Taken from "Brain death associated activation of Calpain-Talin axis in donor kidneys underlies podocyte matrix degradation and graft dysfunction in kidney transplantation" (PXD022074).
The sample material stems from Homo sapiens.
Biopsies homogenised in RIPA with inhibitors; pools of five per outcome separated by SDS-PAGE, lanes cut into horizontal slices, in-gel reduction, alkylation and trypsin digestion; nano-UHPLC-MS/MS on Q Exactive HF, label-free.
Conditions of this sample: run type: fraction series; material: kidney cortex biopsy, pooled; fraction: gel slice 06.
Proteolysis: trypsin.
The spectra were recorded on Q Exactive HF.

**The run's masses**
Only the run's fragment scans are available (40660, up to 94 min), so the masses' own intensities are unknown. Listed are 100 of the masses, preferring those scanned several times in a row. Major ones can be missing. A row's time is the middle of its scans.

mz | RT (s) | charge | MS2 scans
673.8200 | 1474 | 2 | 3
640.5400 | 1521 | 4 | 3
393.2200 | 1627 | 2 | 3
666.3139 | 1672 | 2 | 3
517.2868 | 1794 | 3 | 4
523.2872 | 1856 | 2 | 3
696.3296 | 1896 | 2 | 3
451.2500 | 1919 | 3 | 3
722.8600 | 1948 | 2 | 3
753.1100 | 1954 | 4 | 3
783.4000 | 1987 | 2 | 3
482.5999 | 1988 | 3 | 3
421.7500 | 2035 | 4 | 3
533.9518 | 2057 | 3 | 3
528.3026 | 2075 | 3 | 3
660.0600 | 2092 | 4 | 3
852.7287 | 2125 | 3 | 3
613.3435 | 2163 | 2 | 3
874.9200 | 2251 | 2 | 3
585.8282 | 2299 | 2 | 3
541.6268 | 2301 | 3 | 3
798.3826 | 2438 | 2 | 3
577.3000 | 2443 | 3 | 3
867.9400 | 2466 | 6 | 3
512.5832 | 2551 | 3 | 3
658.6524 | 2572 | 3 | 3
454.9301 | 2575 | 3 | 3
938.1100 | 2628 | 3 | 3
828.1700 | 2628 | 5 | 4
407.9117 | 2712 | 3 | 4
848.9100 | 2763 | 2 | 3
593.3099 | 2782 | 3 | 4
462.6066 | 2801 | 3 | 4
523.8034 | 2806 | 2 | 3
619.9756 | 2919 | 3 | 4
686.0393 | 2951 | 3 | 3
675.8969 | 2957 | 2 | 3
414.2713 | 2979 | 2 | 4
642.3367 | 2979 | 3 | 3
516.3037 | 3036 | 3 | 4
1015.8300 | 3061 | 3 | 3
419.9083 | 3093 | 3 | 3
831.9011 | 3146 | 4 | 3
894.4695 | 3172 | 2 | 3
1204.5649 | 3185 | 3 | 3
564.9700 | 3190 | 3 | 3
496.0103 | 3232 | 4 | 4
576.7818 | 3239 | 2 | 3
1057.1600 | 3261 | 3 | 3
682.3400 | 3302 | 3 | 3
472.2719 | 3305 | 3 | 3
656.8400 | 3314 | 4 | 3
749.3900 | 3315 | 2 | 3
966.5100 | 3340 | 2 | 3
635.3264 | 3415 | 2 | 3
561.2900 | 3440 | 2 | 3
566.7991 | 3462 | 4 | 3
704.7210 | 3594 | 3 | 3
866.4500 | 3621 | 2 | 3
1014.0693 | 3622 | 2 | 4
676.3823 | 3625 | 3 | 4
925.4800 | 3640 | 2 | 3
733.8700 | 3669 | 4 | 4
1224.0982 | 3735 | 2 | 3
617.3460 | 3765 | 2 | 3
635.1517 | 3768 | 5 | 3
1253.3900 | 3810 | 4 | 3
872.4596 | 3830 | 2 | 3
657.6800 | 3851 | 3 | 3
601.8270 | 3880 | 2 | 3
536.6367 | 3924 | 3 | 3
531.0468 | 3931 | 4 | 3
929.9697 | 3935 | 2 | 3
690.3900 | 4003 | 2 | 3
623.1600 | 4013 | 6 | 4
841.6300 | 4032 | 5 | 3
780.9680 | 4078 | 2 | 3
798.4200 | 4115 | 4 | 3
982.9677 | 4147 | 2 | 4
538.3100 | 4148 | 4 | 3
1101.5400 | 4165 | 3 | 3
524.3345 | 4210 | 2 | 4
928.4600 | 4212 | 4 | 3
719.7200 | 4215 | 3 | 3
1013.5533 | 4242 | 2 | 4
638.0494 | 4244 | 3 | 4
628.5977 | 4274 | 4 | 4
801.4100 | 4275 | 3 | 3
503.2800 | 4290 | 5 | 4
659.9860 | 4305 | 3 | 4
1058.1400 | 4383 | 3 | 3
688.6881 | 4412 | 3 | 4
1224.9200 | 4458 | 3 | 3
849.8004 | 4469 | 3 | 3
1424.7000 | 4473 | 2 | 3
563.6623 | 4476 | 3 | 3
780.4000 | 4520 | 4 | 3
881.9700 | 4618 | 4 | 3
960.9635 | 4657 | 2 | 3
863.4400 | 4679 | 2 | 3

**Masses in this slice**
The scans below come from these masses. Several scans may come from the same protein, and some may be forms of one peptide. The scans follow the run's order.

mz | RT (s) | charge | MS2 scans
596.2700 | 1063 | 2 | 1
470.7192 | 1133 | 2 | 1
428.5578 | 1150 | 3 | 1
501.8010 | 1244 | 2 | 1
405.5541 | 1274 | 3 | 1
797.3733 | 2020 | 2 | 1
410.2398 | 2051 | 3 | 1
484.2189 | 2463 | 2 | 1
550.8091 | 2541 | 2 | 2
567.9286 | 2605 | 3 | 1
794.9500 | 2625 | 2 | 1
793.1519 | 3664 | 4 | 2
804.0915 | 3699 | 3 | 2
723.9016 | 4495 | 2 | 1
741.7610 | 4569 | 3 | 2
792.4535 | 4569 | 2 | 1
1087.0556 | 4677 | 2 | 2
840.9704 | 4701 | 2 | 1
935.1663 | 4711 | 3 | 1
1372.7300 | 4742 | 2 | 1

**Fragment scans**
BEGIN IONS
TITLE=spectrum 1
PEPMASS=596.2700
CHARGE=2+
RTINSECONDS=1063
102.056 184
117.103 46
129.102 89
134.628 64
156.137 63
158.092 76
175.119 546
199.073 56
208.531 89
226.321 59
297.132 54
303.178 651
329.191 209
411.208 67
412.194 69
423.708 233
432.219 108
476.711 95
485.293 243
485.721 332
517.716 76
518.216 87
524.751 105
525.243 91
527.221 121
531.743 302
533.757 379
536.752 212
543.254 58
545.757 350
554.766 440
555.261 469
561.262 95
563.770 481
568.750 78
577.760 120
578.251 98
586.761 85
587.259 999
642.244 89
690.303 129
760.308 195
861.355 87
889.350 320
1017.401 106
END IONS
Suggested sequence: ESEREEEQR
Estimated confidence: high
Source protein: Epidermal growth factor receptor substrate 15 (EPS15, P42566)
Fragment matches: a1 (102.056), y1-NH3 (158.092), y1 (175.119), b2-H2O (199.073), y2 (303.178), y6^2+ (423.708), y3 (432.219), y8^2+ (531.743), y4-H2O (543.254), y4 (561.262), prec-H2O^2+ (587.259), y5 (690.303), b6 (760.308), a7 (861.355), b7 (889.350), b8 (1017.401)

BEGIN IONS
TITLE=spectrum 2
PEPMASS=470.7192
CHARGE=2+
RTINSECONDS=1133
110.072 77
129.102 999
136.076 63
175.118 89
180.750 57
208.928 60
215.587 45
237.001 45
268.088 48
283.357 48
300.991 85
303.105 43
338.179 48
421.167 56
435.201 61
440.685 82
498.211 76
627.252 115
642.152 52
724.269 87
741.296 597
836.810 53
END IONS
Suggested sequence: AKNEC[+57.0215]YR
Estimated confidence: very high
Source protein: TBC1 domain family member 9B (TBC1D9B, Q66K14)
Fragment matches: imm. Y (136.076), y1 (175.118), y2 (338.179), y6^2+ (435.201), y3 (498.211), y4 (627.252), y5-NH3 (724.269), y5 (741.296)

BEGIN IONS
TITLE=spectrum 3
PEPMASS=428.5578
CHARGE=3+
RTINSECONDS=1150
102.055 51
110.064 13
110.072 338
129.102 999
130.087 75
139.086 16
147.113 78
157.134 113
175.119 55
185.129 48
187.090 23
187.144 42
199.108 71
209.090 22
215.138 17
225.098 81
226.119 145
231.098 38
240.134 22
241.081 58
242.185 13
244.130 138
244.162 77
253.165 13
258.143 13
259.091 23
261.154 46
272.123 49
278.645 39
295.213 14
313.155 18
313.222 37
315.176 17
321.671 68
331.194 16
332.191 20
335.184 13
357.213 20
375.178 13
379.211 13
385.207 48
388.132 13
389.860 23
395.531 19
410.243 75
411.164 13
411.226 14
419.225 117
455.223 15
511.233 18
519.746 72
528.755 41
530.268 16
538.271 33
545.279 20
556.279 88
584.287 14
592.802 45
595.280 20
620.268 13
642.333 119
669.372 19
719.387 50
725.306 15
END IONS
Suggested sequence: VKEEEIHSANK
Estimated confidence: very high
Source protein: Rho guanine nucleotide exchange factor 10-like protein (ARHGEF10L, Q9HCE6)
Fragment matches: imm. E (102.055), imm. H (110.072), y1-H2O (129.102), y1-NH3 (130.087), y1 (147.113), y2-NH3 (244.130), y2 (261.154), y5^2+ (278.645), y3 (332.191), y6^2+ (335.184), b3 (357.213), int. EEE (388.132), y4 (419.225), y8-H2O^2+ (455.223), y9-H2O^2+ (519.746), y9^2+ (528.755), y5-H2O (538.271), y5 (556.279), y10-NH3^2+ (584.287), y10^2+ (592.802), prec^2+ (642.333), y6 (669.372)

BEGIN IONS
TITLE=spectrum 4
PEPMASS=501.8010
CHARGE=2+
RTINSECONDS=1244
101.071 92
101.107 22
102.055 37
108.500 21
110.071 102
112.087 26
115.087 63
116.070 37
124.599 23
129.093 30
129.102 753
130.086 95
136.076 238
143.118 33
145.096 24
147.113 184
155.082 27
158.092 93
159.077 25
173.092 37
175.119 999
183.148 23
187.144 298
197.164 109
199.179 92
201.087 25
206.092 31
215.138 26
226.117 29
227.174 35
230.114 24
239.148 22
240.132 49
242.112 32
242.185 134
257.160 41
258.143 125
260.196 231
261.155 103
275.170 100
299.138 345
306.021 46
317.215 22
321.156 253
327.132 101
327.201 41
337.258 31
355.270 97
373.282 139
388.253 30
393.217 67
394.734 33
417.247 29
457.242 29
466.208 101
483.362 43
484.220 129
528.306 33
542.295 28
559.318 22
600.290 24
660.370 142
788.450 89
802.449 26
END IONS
Suggested sequence: TLKTQAVNK
Estimated confidence: very high
Source protein: Rho-associated protein kinase 2 (ROCK2, O75116) (or a close relative)
Fragment matches: imm. Q (101.071), imm. K (101.107), y1-H2O (129.102), y1-NH3 (130.086), y1 (147.113), a2 (187.144), b2 (215.138), y2 (261.155), y7^2+ (394.734), y5-NH3 (542.295), y5 (559.318), y6 (660.370)

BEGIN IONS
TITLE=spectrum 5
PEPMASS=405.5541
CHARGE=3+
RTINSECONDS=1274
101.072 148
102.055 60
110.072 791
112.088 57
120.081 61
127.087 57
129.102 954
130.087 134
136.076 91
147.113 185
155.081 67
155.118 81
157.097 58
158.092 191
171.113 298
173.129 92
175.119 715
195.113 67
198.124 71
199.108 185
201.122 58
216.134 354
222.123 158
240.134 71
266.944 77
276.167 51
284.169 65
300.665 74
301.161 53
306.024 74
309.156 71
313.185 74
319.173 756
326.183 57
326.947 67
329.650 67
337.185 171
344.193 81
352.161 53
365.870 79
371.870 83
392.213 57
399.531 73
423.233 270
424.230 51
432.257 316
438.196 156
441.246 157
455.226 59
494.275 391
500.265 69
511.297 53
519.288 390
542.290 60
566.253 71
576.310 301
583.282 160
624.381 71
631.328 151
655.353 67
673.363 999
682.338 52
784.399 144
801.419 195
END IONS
Suggested sequence: TPSKQPGSIGSR
Estimated confidence: very high
Source protein: TBC1 domain family member 9B (TBC1D9B, Q66K14)
Fragment matches: imm. Q (101.072), imm. R-NH3 (112.088), int. PG-CO (127.087), int. PG (155.081), y1-NH3 (158.092), a2 (171.113), int. SI-CO (173.129), y1 (175.119), int. SK-H2O (198.124), b2 (199.108), int. SI (201.122), int. SK (216.134), y3-H2O (301.161), int. PSK (313.185), y3 (319.173), int. SKQ-H2O (326.183), y7^2+ (337.185), int. SKQ (344.193), y11^3+ (371.870), y8-H2O^2+ (392.213), y4 (432.257), int. PSKQ (441.246), y10-NH3^2+ (500.265), y5 (519.288), b5 (542.290), y6 (576.310), y7-H2O (655.353), y7 (673.363), y8-NH3 (784.399), y8 (801.419)

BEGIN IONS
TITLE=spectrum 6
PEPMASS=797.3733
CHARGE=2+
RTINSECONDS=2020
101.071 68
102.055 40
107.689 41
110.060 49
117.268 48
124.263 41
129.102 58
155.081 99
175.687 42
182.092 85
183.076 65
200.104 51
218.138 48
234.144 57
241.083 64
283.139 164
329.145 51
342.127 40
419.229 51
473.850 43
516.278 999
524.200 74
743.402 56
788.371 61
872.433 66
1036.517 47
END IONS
Suggested sequence: QAEETYENIPGQSK
Estimated confidence: very high
Source protein: Importin-5 (IPO5, O00410)
Fragment matches: a1 (101.071), imm. E (102.055), y1-H2O (129.102), int. PG (155.081), b2-H2O (182.092), b2-NH3 (183.076), b2 (200.104), y2 (234.144), int. PGQ (283.139), b3 (329.145), y4 (419.229), y5 (516.278), y7 (743.402), prec-H2O^2+ (788.371)

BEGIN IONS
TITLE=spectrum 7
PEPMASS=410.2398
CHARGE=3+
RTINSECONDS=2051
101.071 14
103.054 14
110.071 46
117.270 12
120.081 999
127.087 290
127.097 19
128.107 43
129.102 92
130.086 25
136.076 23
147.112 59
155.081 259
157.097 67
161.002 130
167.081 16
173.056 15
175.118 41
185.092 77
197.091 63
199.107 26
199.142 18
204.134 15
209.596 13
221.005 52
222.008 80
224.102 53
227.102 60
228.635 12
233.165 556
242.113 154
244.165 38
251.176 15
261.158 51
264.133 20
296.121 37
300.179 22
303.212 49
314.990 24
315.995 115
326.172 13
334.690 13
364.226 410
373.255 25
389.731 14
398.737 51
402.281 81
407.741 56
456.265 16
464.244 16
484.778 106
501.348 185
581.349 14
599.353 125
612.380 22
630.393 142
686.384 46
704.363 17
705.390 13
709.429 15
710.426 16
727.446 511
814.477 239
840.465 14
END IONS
Suggested sequence: FIGPSPEVVRK
Estimated confidence: very high
Source protein: Pyruvate carboxylase, mitochondrial (PC, P11498)
Fragment matches: imm. F (120.081), int. GP-CO (127.087), y1-H2O (129.102), y1-NH3 (130.086), y1 (147.112), int. GP (155.081), int. PS-CO (157.097), int. PS-H2O (167.081), int. PS (185.092), int. PE-CO (199.107), int. VV (199.142), int. GPS-H2O (224.102), int. PE (227.102), a2 (233.165), int. GPS (242.113), y4^2+ (251.176), b2 (261.158), y2 (303.212), int. PEV (326.172), y6^2+ (364.226), y7-H2O^2+ (398.737), y3 (402.281), y7^2+ (407.741), y8^2+ (456.265), y9^2+ (484.778), y4 (501.348), y5-H2O (612.380), y5 (630.393), y6-H2O (709.429), y6 (727.446), y7 (814.477)

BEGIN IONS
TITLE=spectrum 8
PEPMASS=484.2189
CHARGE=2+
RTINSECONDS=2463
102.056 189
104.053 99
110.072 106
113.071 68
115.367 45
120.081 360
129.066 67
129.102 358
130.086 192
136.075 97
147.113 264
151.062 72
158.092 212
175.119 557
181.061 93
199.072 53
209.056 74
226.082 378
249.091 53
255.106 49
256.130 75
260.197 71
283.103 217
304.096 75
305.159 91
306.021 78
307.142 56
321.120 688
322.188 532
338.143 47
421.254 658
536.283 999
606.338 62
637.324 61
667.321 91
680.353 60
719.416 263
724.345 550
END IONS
Suggested sequence: ENGMDVFR
Estimated confidence: very high
Source protein: Pyruvate carboxylase, mitochondrial (PC, P11498)
Fragment matches: a1 (102.056), imm. M (104.053), imm. F (120.081), y1-NH3 (158.092), y1 (175.119), b2-H2O (226.082), b3-H2O (283.103), int. GMD (304.096), y2-NH3 (305.159), y2 (322.188), y3 (421.254), y4 (536.283), y5 (667.321), y6 (724.345)

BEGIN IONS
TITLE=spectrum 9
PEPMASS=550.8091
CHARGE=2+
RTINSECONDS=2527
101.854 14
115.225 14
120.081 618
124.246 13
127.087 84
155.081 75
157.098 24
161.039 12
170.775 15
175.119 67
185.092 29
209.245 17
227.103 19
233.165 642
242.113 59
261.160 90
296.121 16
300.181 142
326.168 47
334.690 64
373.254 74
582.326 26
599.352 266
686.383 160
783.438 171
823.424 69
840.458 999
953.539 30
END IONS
Against scan 7, the neutral mass is about 128.09 Da lighter. Recurring here: scan 7's b2. Moved by the same mass, divided by the ion's charge: scan 7's y2 to 175.119 (y1 here), y4 to 373.254 (y3 here), y6 to 599.352 (y5 here), y6^2+ to 300.181 (y5^2+ here), y7 to 686.383 (y6 here).
Suggested sequence: FIGPSPEVVR
Estimated confidence: very high
Source protein: Pyruvate carboxylase, mitochondrial (PC, P11498)
Fragment matches: imm. F (120.081), int. GP-CO (127.087), int. GP (155.081), int. PS-CO (157.098), y1 (175.119), int. PS (185.092), int. PE (227.103), a2 (233.165), int. GPS (242.113), b2 (261.160), y5^2+ (300.181), y6-H2O^2+ (334.690), y3 (373.254), y5-NH3 (582.326), y5 (599.352), y6 (686.383), y7 (783.438), y8-NH3 (823.424), y8 (840.458), y9 (953.539)

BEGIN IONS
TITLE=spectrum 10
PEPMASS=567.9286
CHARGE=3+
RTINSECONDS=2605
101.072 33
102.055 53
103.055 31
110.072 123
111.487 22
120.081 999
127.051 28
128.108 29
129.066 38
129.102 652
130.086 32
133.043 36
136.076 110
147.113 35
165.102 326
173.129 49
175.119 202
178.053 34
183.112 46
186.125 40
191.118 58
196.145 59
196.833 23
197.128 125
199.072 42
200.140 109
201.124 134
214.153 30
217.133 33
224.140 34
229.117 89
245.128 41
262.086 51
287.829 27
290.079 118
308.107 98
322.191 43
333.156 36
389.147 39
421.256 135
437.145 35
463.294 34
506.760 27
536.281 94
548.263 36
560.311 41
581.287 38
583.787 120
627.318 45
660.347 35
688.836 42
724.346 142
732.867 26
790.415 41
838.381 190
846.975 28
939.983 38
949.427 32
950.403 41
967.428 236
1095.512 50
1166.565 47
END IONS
Against scan 8, this peptide measures about 734.34 Da heavier. Shared peaks include scan 8's y1, y2, y3, y4 and y6.
Suggested sequence: FC[+57.0215]EVAKENGMDVFR
Estimated confidence: very high
Source protein: Pyruvate carboxylase, mitochondrial (PC, P11498)
Fragment matches: imm. E (102.055), imm. F (120.081), imm. C(cam) (133.043), y1 (175.119), int. AK (200.140), int. EV-CO (201.124), int. EV (229.117), int. C[+57.0215]E-CO (262.086), int. C[+57.0215]E (290.079), b2 (308.107), y2 (322.191), int. C[+57.0215]EV (389.147), y3 (421.256), b3 (437.145), y4 (536.281), y9^2+ (548.263), y10^2+ (583.787), y12-H2O^2+ (688.836), y6 (724.346), y7 (838.381), y8-H2O (949.427), y8-NH3 (950.403), y8 (967.428), y9 (1095.512), y10 (1166.565)

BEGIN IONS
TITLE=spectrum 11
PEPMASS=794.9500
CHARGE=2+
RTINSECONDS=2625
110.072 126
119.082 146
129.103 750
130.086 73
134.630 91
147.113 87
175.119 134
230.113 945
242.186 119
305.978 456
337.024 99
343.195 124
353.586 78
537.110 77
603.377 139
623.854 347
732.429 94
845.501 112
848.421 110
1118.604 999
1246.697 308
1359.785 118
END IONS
Suggested sequence: TQLKGSELEITLTR
Estimated confidence: very high
Source protein: Isoleucine--tRNA ligase, cytoplasmic (IARS1, P41252)
Fragment matches: y1 (175.119), b2 (230.113), int. LK (242.186), b3 (343.195), y5 (603.377), y11^2+ (623.854), y6 (732.429), y7 (845.501), y10 (1118.604), y11 (1246.697), y12 (1359.785)

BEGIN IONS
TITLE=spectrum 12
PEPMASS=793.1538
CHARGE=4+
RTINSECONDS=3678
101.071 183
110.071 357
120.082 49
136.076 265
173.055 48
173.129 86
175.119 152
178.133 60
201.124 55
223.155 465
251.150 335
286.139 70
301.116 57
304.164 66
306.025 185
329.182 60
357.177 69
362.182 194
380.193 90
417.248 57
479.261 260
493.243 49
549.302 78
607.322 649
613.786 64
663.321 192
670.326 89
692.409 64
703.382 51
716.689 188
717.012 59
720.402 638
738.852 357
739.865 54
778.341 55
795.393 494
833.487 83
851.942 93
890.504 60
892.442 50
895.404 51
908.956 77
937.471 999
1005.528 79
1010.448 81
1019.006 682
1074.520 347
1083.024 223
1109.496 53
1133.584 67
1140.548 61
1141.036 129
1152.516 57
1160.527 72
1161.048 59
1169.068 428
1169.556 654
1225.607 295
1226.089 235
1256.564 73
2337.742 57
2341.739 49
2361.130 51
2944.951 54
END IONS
Suggested sequence: HIEVQILGDQYGNILHLYERDC[+57.0215]SIQR
Estimated confidence: very high
Source protein: Pyruvate carboxylase, mitochondrial (PC, P11498)
Fragment matches: imm. Q (101.071), imm. H (110.071), imm. Y (136.076), int. GD (173.055), int. SI-CO (173.129), y1 (175.119), int. SI (201.124), a2 (223.155), b2 (251.150), int. LGD (286.139), int. GDQ (301.116), b5^2+ (304.164), int. SIQ (329.182), int. EVQ (357.177), b3-H2O (362.182), b3 (380.193), b7^2+ (417.248), b4 (479.261), b5 (607.322), y9^2+ (613.786), y5 (663.321), y10^2+ (670.326), a6 (692.409), b6-NH3 (703.382), b6 (720.402), y11^2+ (738.852), y6 (778.341), y12^2+ (795.393), b7 (833.487), y13^2+ (851.942), b8 (890.504), y14^2+ (908.956), y15^2+ (937.471), b9 (1005.528), y16^2+ (1019.006), y17-NH3^2+ (1074.520), y17^2+ (1083.024), b10 (1133.584), y18^2+ (1140.548), y19-NH3^2+ (1160.527), y19^2+ (1169.068), y20^2+ (1225.607)

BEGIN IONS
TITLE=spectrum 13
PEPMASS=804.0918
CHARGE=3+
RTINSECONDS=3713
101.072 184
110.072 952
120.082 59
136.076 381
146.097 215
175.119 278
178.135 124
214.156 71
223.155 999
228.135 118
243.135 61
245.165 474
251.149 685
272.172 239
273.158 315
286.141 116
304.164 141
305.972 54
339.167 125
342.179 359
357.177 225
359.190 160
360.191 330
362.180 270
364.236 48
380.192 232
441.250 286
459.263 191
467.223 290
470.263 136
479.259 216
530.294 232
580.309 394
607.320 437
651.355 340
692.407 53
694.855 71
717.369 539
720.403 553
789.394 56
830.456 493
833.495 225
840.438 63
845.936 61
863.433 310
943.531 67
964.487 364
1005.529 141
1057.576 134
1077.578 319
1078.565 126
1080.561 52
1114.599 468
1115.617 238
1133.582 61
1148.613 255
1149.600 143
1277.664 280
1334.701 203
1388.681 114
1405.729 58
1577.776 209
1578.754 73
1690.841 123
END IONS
Relative to scan 12, this peptide measures about 759.33 Da lighter. Shared peaks include that scan's b3, b4, b5, b6, b7, b9, b10 and y1. Shifted by that mass, divided by the ion's charge: scan 12's y11^2+ to 359.190 (y5^2+ here), y19^2+ to 789.394 (y13^2+ here), y20^2+ to 845.936 (y14^2+ here).
Suggested sequence: HIEVQILGDQYGNILHLYER
Estimated confidence: very high
Source protein: Pyruvate carboxylase, mitochondrial (PC, P11498)
Fragment matches: imm. Q (101.072), imm. H (110.072), imm. Y (136.076), y1 (175.119), a2 (223.155), int. VQ (228.135), int. IE (243.135), b2 (251.149), int. LGD (286.141), y2 (304.164), int. EVQ-H2O (339.167), int. EVQ (357.177), y5^2+ (359.190), b3-H2O (362.180), int. ILH (364.236), b3 (380.192), y3 (467.223), int. IEVQ (470.263), b4 (479.259), y4 (580.309), b5 (607.320), a6 (692.407), y11-NH3^2+ (694.855), y5 (717.369), b6 (720.403), y13^2+ (789.394), y6 (830.456), b7 (833.495), y14^2+ (845.936), y7 (943.531), b9 (1005.529), y8 (1057.576), y18^2+ (1080.561), y9 (1114.599), b10 (1133.582), y10 (1277.664), y11-NH3 (1388.681), y11 (1405.729), y13 (1577.776), y14 (1690.841)

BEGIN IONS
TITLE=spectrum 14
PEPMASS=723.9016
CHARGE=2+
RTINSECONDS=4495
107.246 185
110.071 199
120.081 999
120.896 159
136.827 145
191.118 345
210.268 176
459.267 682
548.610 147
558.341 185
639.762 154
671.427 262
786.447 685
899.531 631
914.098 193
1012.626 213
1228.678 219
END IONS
Suggested sequence: AFSELLDLVGGLGR
Estimated confidence: very high
Source protein: Solute carrier family 22 member 12 (SLC22A12, Q96S37)
Fragment matches: imm. F (120.081), a2 (191.118), y5 (459.267), y6 (558.341), y7 (671.427), y8 (786.447), y9 (899.531), y10 (1012.626), y12 (1228.678)

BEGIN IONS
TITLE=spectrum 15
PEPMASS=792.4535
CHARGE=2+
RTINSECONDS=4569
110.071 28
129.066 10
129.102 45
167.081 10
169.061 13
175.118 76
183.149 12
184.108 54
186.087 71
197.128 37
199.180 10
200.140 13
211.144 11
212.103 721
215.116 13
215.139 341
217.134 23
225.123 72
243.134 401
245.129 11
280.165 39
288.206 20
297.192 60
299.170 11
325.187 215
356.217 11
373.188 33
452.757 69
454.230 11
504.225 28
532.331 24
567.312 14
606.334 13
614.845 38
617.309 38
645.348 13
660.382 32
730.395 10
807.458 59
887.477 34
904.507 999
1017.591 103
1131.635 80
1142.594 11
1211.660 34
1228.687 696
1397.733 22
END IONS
Suggested sequence: ELIPNIPFQMLLR
Estimated confidence: very high
Source protein: Pyruvate carboxylase, mitochondrial (PC, P11498)
Fragment matches: y1 (175.118), int. IP-CO (183.149), int. PN-CO (184.108), int. IP (211.144), int. PN (212.103), a2 (215.139), int. PF-CO (217.134), b2-H2O (225.123), b2 (243.134), int. PF (245.129), y2 (288.206), int. IPN (325.187), b3 (356.217), int. PFQ (373.188), y7^2+ (452.757), int. PFQM (504.225), y4 (532.331), b5 (567.312), y10-NH3^2+ (606.334), y10^2+ (614.845), int. PFQML (617.309), y5 (660.382), int. PFQMLL (730.395), y6 (807.458), y7-NH3 (887.477), y7 (904.507), y8 (1017.591), y9 (1131.635), y10-NH3 (1211.660), y10 (1228.687)

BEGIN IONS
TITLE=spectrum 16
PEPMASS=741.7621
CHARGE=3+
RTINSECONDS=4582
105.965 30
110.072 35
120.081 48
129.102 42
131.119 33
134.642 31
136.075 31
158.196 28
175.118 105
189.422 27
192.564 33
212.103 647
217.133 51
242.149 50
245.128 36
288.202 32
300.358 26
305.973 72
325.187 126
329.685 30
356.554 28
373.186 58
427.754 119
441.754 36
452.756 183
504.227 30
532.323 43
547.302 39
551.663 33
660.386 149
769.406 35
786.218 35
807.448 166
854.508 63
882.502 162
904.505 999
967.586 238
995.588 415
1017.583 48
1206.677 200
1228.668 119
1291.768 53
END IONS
Against scan 15, the neutral mass is about 639.37 Da heavier. Shared peaks include that scan's y2, y4, y5, y6, y7, y7^2+, y8 and y10. Moved by the same mass: scan 15's b2 to 882.502 (b7 here), b3 to 995.588 (b8 here), b5 to 1206.677 (b10 here).
Suggested sequence: LQELRELIPNIPFQMLLR
Estimated confidence: very high
Source protein: Pyruvate carboxylase, mitochondrial (PC, P11498)
Fragment matches: imm. F (120.081), y1 (175.118), int. PN (212.103), int. PF-CO (217.133), b2 (242.149), int. PF (245.128), y2 (288.202), int. IPN (325.187), int. PFQ (373.186), b7^2+ (441.754), y7^2+ (452.756), int. PFQM (504.227), y4 (532.323), y5 (660.386), y6 (807.448), a7 (854.508), b7 (882.502), y7 (904.505), a8 (967.586), b8 (995.588), y8 (1017.583), b10 (1206.677), y10 (1228.668)

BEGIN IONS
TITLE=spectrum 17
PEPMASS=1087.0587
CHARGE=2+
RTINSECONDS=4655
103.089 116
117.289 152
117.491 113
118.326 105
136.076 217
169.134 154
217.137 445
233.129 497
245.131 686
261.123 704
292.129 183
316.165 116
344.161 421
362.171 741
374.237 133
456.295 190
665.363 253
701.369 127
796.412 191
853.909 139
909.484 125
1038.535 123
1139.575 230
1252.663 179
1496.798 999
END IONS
Suggested sequence: LMAPYTPFLTELMYQNLK
Estimated confidence: very high
Source protein: Isoleucine--tRNA ligase, cytoplasmic (IARS1, P41252)
Fragment matches: imm. Y (136.076), a2 (217.137), int. PY-CO (233.129), b2 (245.131), int. PY (261.123), int. YQ (292.129), b3 (316.165), int. PYT-H2O (344.161), int. PYT (362.171), y3 (374.237), y5 (665.363), y6 (796.412), y7 (909.484), y8 (1038.535), y9 (1139.575), y10 (1252.663), y12 (1496.798)

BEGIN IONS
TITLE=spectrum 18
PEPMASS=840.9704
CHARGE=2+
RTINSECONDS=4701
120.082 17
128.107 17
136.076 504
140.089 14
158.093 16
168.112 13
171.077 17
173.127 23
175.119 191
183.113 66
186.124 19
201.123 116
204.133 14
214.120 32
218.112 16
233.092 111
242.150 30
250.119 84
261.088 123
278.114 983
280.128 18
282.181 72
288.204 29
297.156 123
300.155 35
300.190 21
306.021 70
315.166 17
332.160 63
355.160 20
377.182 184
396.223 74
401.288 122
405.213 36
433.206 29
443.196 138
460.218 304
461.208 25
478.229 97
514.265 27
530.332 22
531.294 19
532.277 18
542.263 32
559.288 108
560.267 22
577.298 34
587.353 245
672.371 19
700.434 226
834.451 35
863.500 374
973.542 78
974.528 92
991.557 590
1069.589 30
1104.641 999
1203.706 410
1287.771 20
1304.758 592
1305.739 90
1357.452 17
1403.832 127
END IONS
Suggested sequence: YNVTVIQYIGELLR
Estimated confidence: very high
Source protein: Long-chain fatty acid transport protein 2 (SLC27A2, O14975)
Fragment matches: imm. Y (136.076), y1-NH3 (158.093), int. VT-CO (173.127), y1 (175.119), int. VT-H2O (183.113), int. NV-CO (186.124), int. VT (201.123), int. NV (214.120), int. IQ (242.150), a2 (250.119), b2-NH3 (261.088), b2 (278.114), int. VTV-H2O (282.181), y2 (288.204), int. NVT-H2O (297.156), int. IGE (300.155), int. VTV (300.190), int. NVT (315.166), b3 (377.182), y3 (401.288), int. IQY (405.213), b4-H2O (460.218), b4-NH3 (461.208), b4 (478.229), y4 (530.332), b5-H2O (559.288), b5-NH3 (560.267), b5 (577.298), y5 (587.353), b6-H2O (672.371), y6 (700.434), y7 (863.500), y8-H2O (973.542), y8-NH3 (974.528), y8 (991.557), y9 (1104.641), y10 (1203.706), y11 (1304.758), y12 (1403.832)

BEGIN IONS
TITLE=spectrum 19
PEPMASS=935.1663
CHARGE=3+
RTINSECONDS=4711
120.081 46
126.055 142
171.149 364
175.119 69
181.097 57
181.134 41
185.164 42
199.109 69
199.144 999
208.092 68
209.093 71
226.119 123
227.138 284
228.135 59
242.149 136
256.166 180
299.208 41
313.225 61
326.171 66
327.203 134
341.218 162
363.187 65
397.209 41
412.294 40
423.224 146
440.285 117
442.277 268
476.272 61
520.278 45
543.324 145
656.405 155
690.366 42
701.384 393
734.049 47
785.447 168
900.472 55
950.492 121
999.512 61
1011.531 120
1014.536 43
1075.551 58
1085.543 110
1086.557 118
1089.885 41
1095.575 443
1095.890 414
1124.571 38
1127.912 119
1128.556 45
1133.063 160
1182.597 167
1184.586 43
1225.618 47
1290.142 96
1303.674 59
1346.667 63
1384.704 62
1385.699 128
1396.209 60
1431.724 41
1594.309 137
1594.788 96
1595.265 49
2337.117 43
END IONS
Suggested sequence: VVGALVDQGIFEELTRDFLPQLSEK
Estimated confidence: high
Source protein: TBC1 domain family member 9B (TBC1D9B, Q66K14)
Fragment matches: imm. F (120.081), a2 (171.149), b2-H2O (181.134), b2 (199.144), int. VGA (228.135), int. GAL (242.149), b3 (256.166), a4 (299.208), b4 (327.203), int. VGAL (341.218), y3 (363.187), a5 (412.294), b5 (440.285), y4 (476.272), y6 (701.384), y17^2+ (1011.531), y18^2+ (1075.551)

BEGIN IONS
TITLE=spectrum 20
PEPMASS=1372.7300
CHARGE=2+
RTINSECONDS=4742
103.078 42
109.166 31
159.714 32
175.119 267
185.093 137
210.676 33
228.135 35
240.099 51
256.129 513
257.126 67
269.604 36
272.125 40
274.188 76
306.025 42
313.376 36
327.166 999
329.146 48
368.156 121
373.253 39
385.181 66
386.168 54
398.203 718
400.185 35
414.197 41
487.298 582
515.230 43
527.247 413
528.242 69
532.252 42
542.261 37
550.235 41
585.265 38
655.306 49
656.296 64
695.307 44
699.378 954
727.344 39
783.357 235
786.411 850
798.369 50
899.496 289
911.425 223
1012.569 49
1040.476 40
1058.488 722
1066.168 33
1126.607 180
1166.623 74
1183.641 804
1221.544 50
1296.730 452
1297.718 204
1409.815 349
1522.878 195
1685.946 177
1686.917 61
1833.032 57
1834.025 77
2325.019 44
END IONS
Suggested sequence: [+43.0058]-AAAAAEQQQFYLLLGNLLSPDNVVR
Estimated confidence: low
Source protein: Importin-5 (IPO5, O00410), if the peptide is right
Fragment matches: y1 (175.119), int. SP (185.093), int. NL (228.135), b3 (257.126), int. AAE (272.125), y2 (274.188), int. AEQ (329.146), int. EQQ-H2O (368.156), y3 (373.253), int. QQQ (385.181), int. EQQ (386.168), int. AAEQ (400.185), y4 (487.298), b6 (528.242), int. QQQF (532.252), b7 (656.296), y6 (699.378), y7 (786.411), y8 (899.496), y9 (1012.569), y10 (1126.607), y11-NH3 (1166.623), y11 (1183.641), y12 (1296.730), y13 (1409.815), y14 (1522.878), y15 (1685.946), y16 (1833.032), y16 13C (1834.025)

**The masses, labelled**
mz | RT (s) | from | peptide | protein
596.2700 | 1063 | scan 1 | ESEREEEQR | EPS15
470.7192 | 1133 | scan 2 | AKNEC[+57.0215]YR | TBC1D9B
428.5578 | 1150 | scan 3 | VKEEEIHSANK | ARHGEF10L
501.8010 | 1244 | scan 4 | TLKTQAVNK | ROCK2 (or a close relative)
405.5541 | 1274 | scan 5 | TPSKQPGSIGSR | TBC1D9B
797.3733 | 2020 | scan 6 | QAEETYENIPGQSK | IPO5
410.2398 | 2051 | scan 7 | FIGPSPEVVRK | PC
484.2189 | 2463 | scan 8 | ENGMDVFR | PC
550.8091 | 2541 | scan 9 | FIGPSPEVVR | PC
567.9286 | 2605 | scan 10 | FC[+57.0215]EVAKENGMDVFR | PC
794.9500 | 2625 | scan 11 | TQLKGSELEITLTR | IARS1
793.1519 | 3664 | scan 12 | HIEVQILGDQYGNILHLYERDC[+57.0215]SIQR | PC
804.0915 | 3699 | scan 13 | HIEVQILGDQYGNILHLYER | PC
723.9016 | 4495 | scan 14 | AFSELLDLVGGLGR | SLC22A12
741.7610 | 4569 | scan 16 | LQELRELIPNIPFQMLLR | PC
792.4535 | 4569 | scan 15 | ELIPNIPFQMLLR | PC
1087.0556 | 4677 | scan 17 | LMAPYTPFLTELMYQNLK | IARS1
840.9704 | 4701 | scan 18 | YNVTVIQYIGELLR | SLC27A2
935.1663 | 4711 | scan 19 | VVGALVDQGIFEELTRDFLPQLSEK | TBC1D9B
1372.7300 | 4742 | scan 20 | [+43.0058]-AAAAAEQQQFYLLLGNLLSPDNVVR (only a guess) | IPO5, if the peptide is right

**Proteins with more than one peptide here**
- Scans 2, 5 and 19: 3 peptides of TBC1 domain family member 9B (TBC1D9B, Q66K14). These scans cover residues 285-291, 397-408 and 632-656 of its 1250 residues.
- Scans 7, 8, 9, 10, 12, 13, 15 and 16: 8 peptides of Pyruvate carboxylase, mitochondrial (PC, P11498). These scans cover residues 138-148, 244-269, 627-644 and 662-675 of its 1178 residues.
- Scans 11 and 17: 2 peptides of Isoleucine--tRNA ligase, cytoplasmic (IARS1, P41252). These scans cover residues 768-785 and 1058-1071 of its 1262 residues.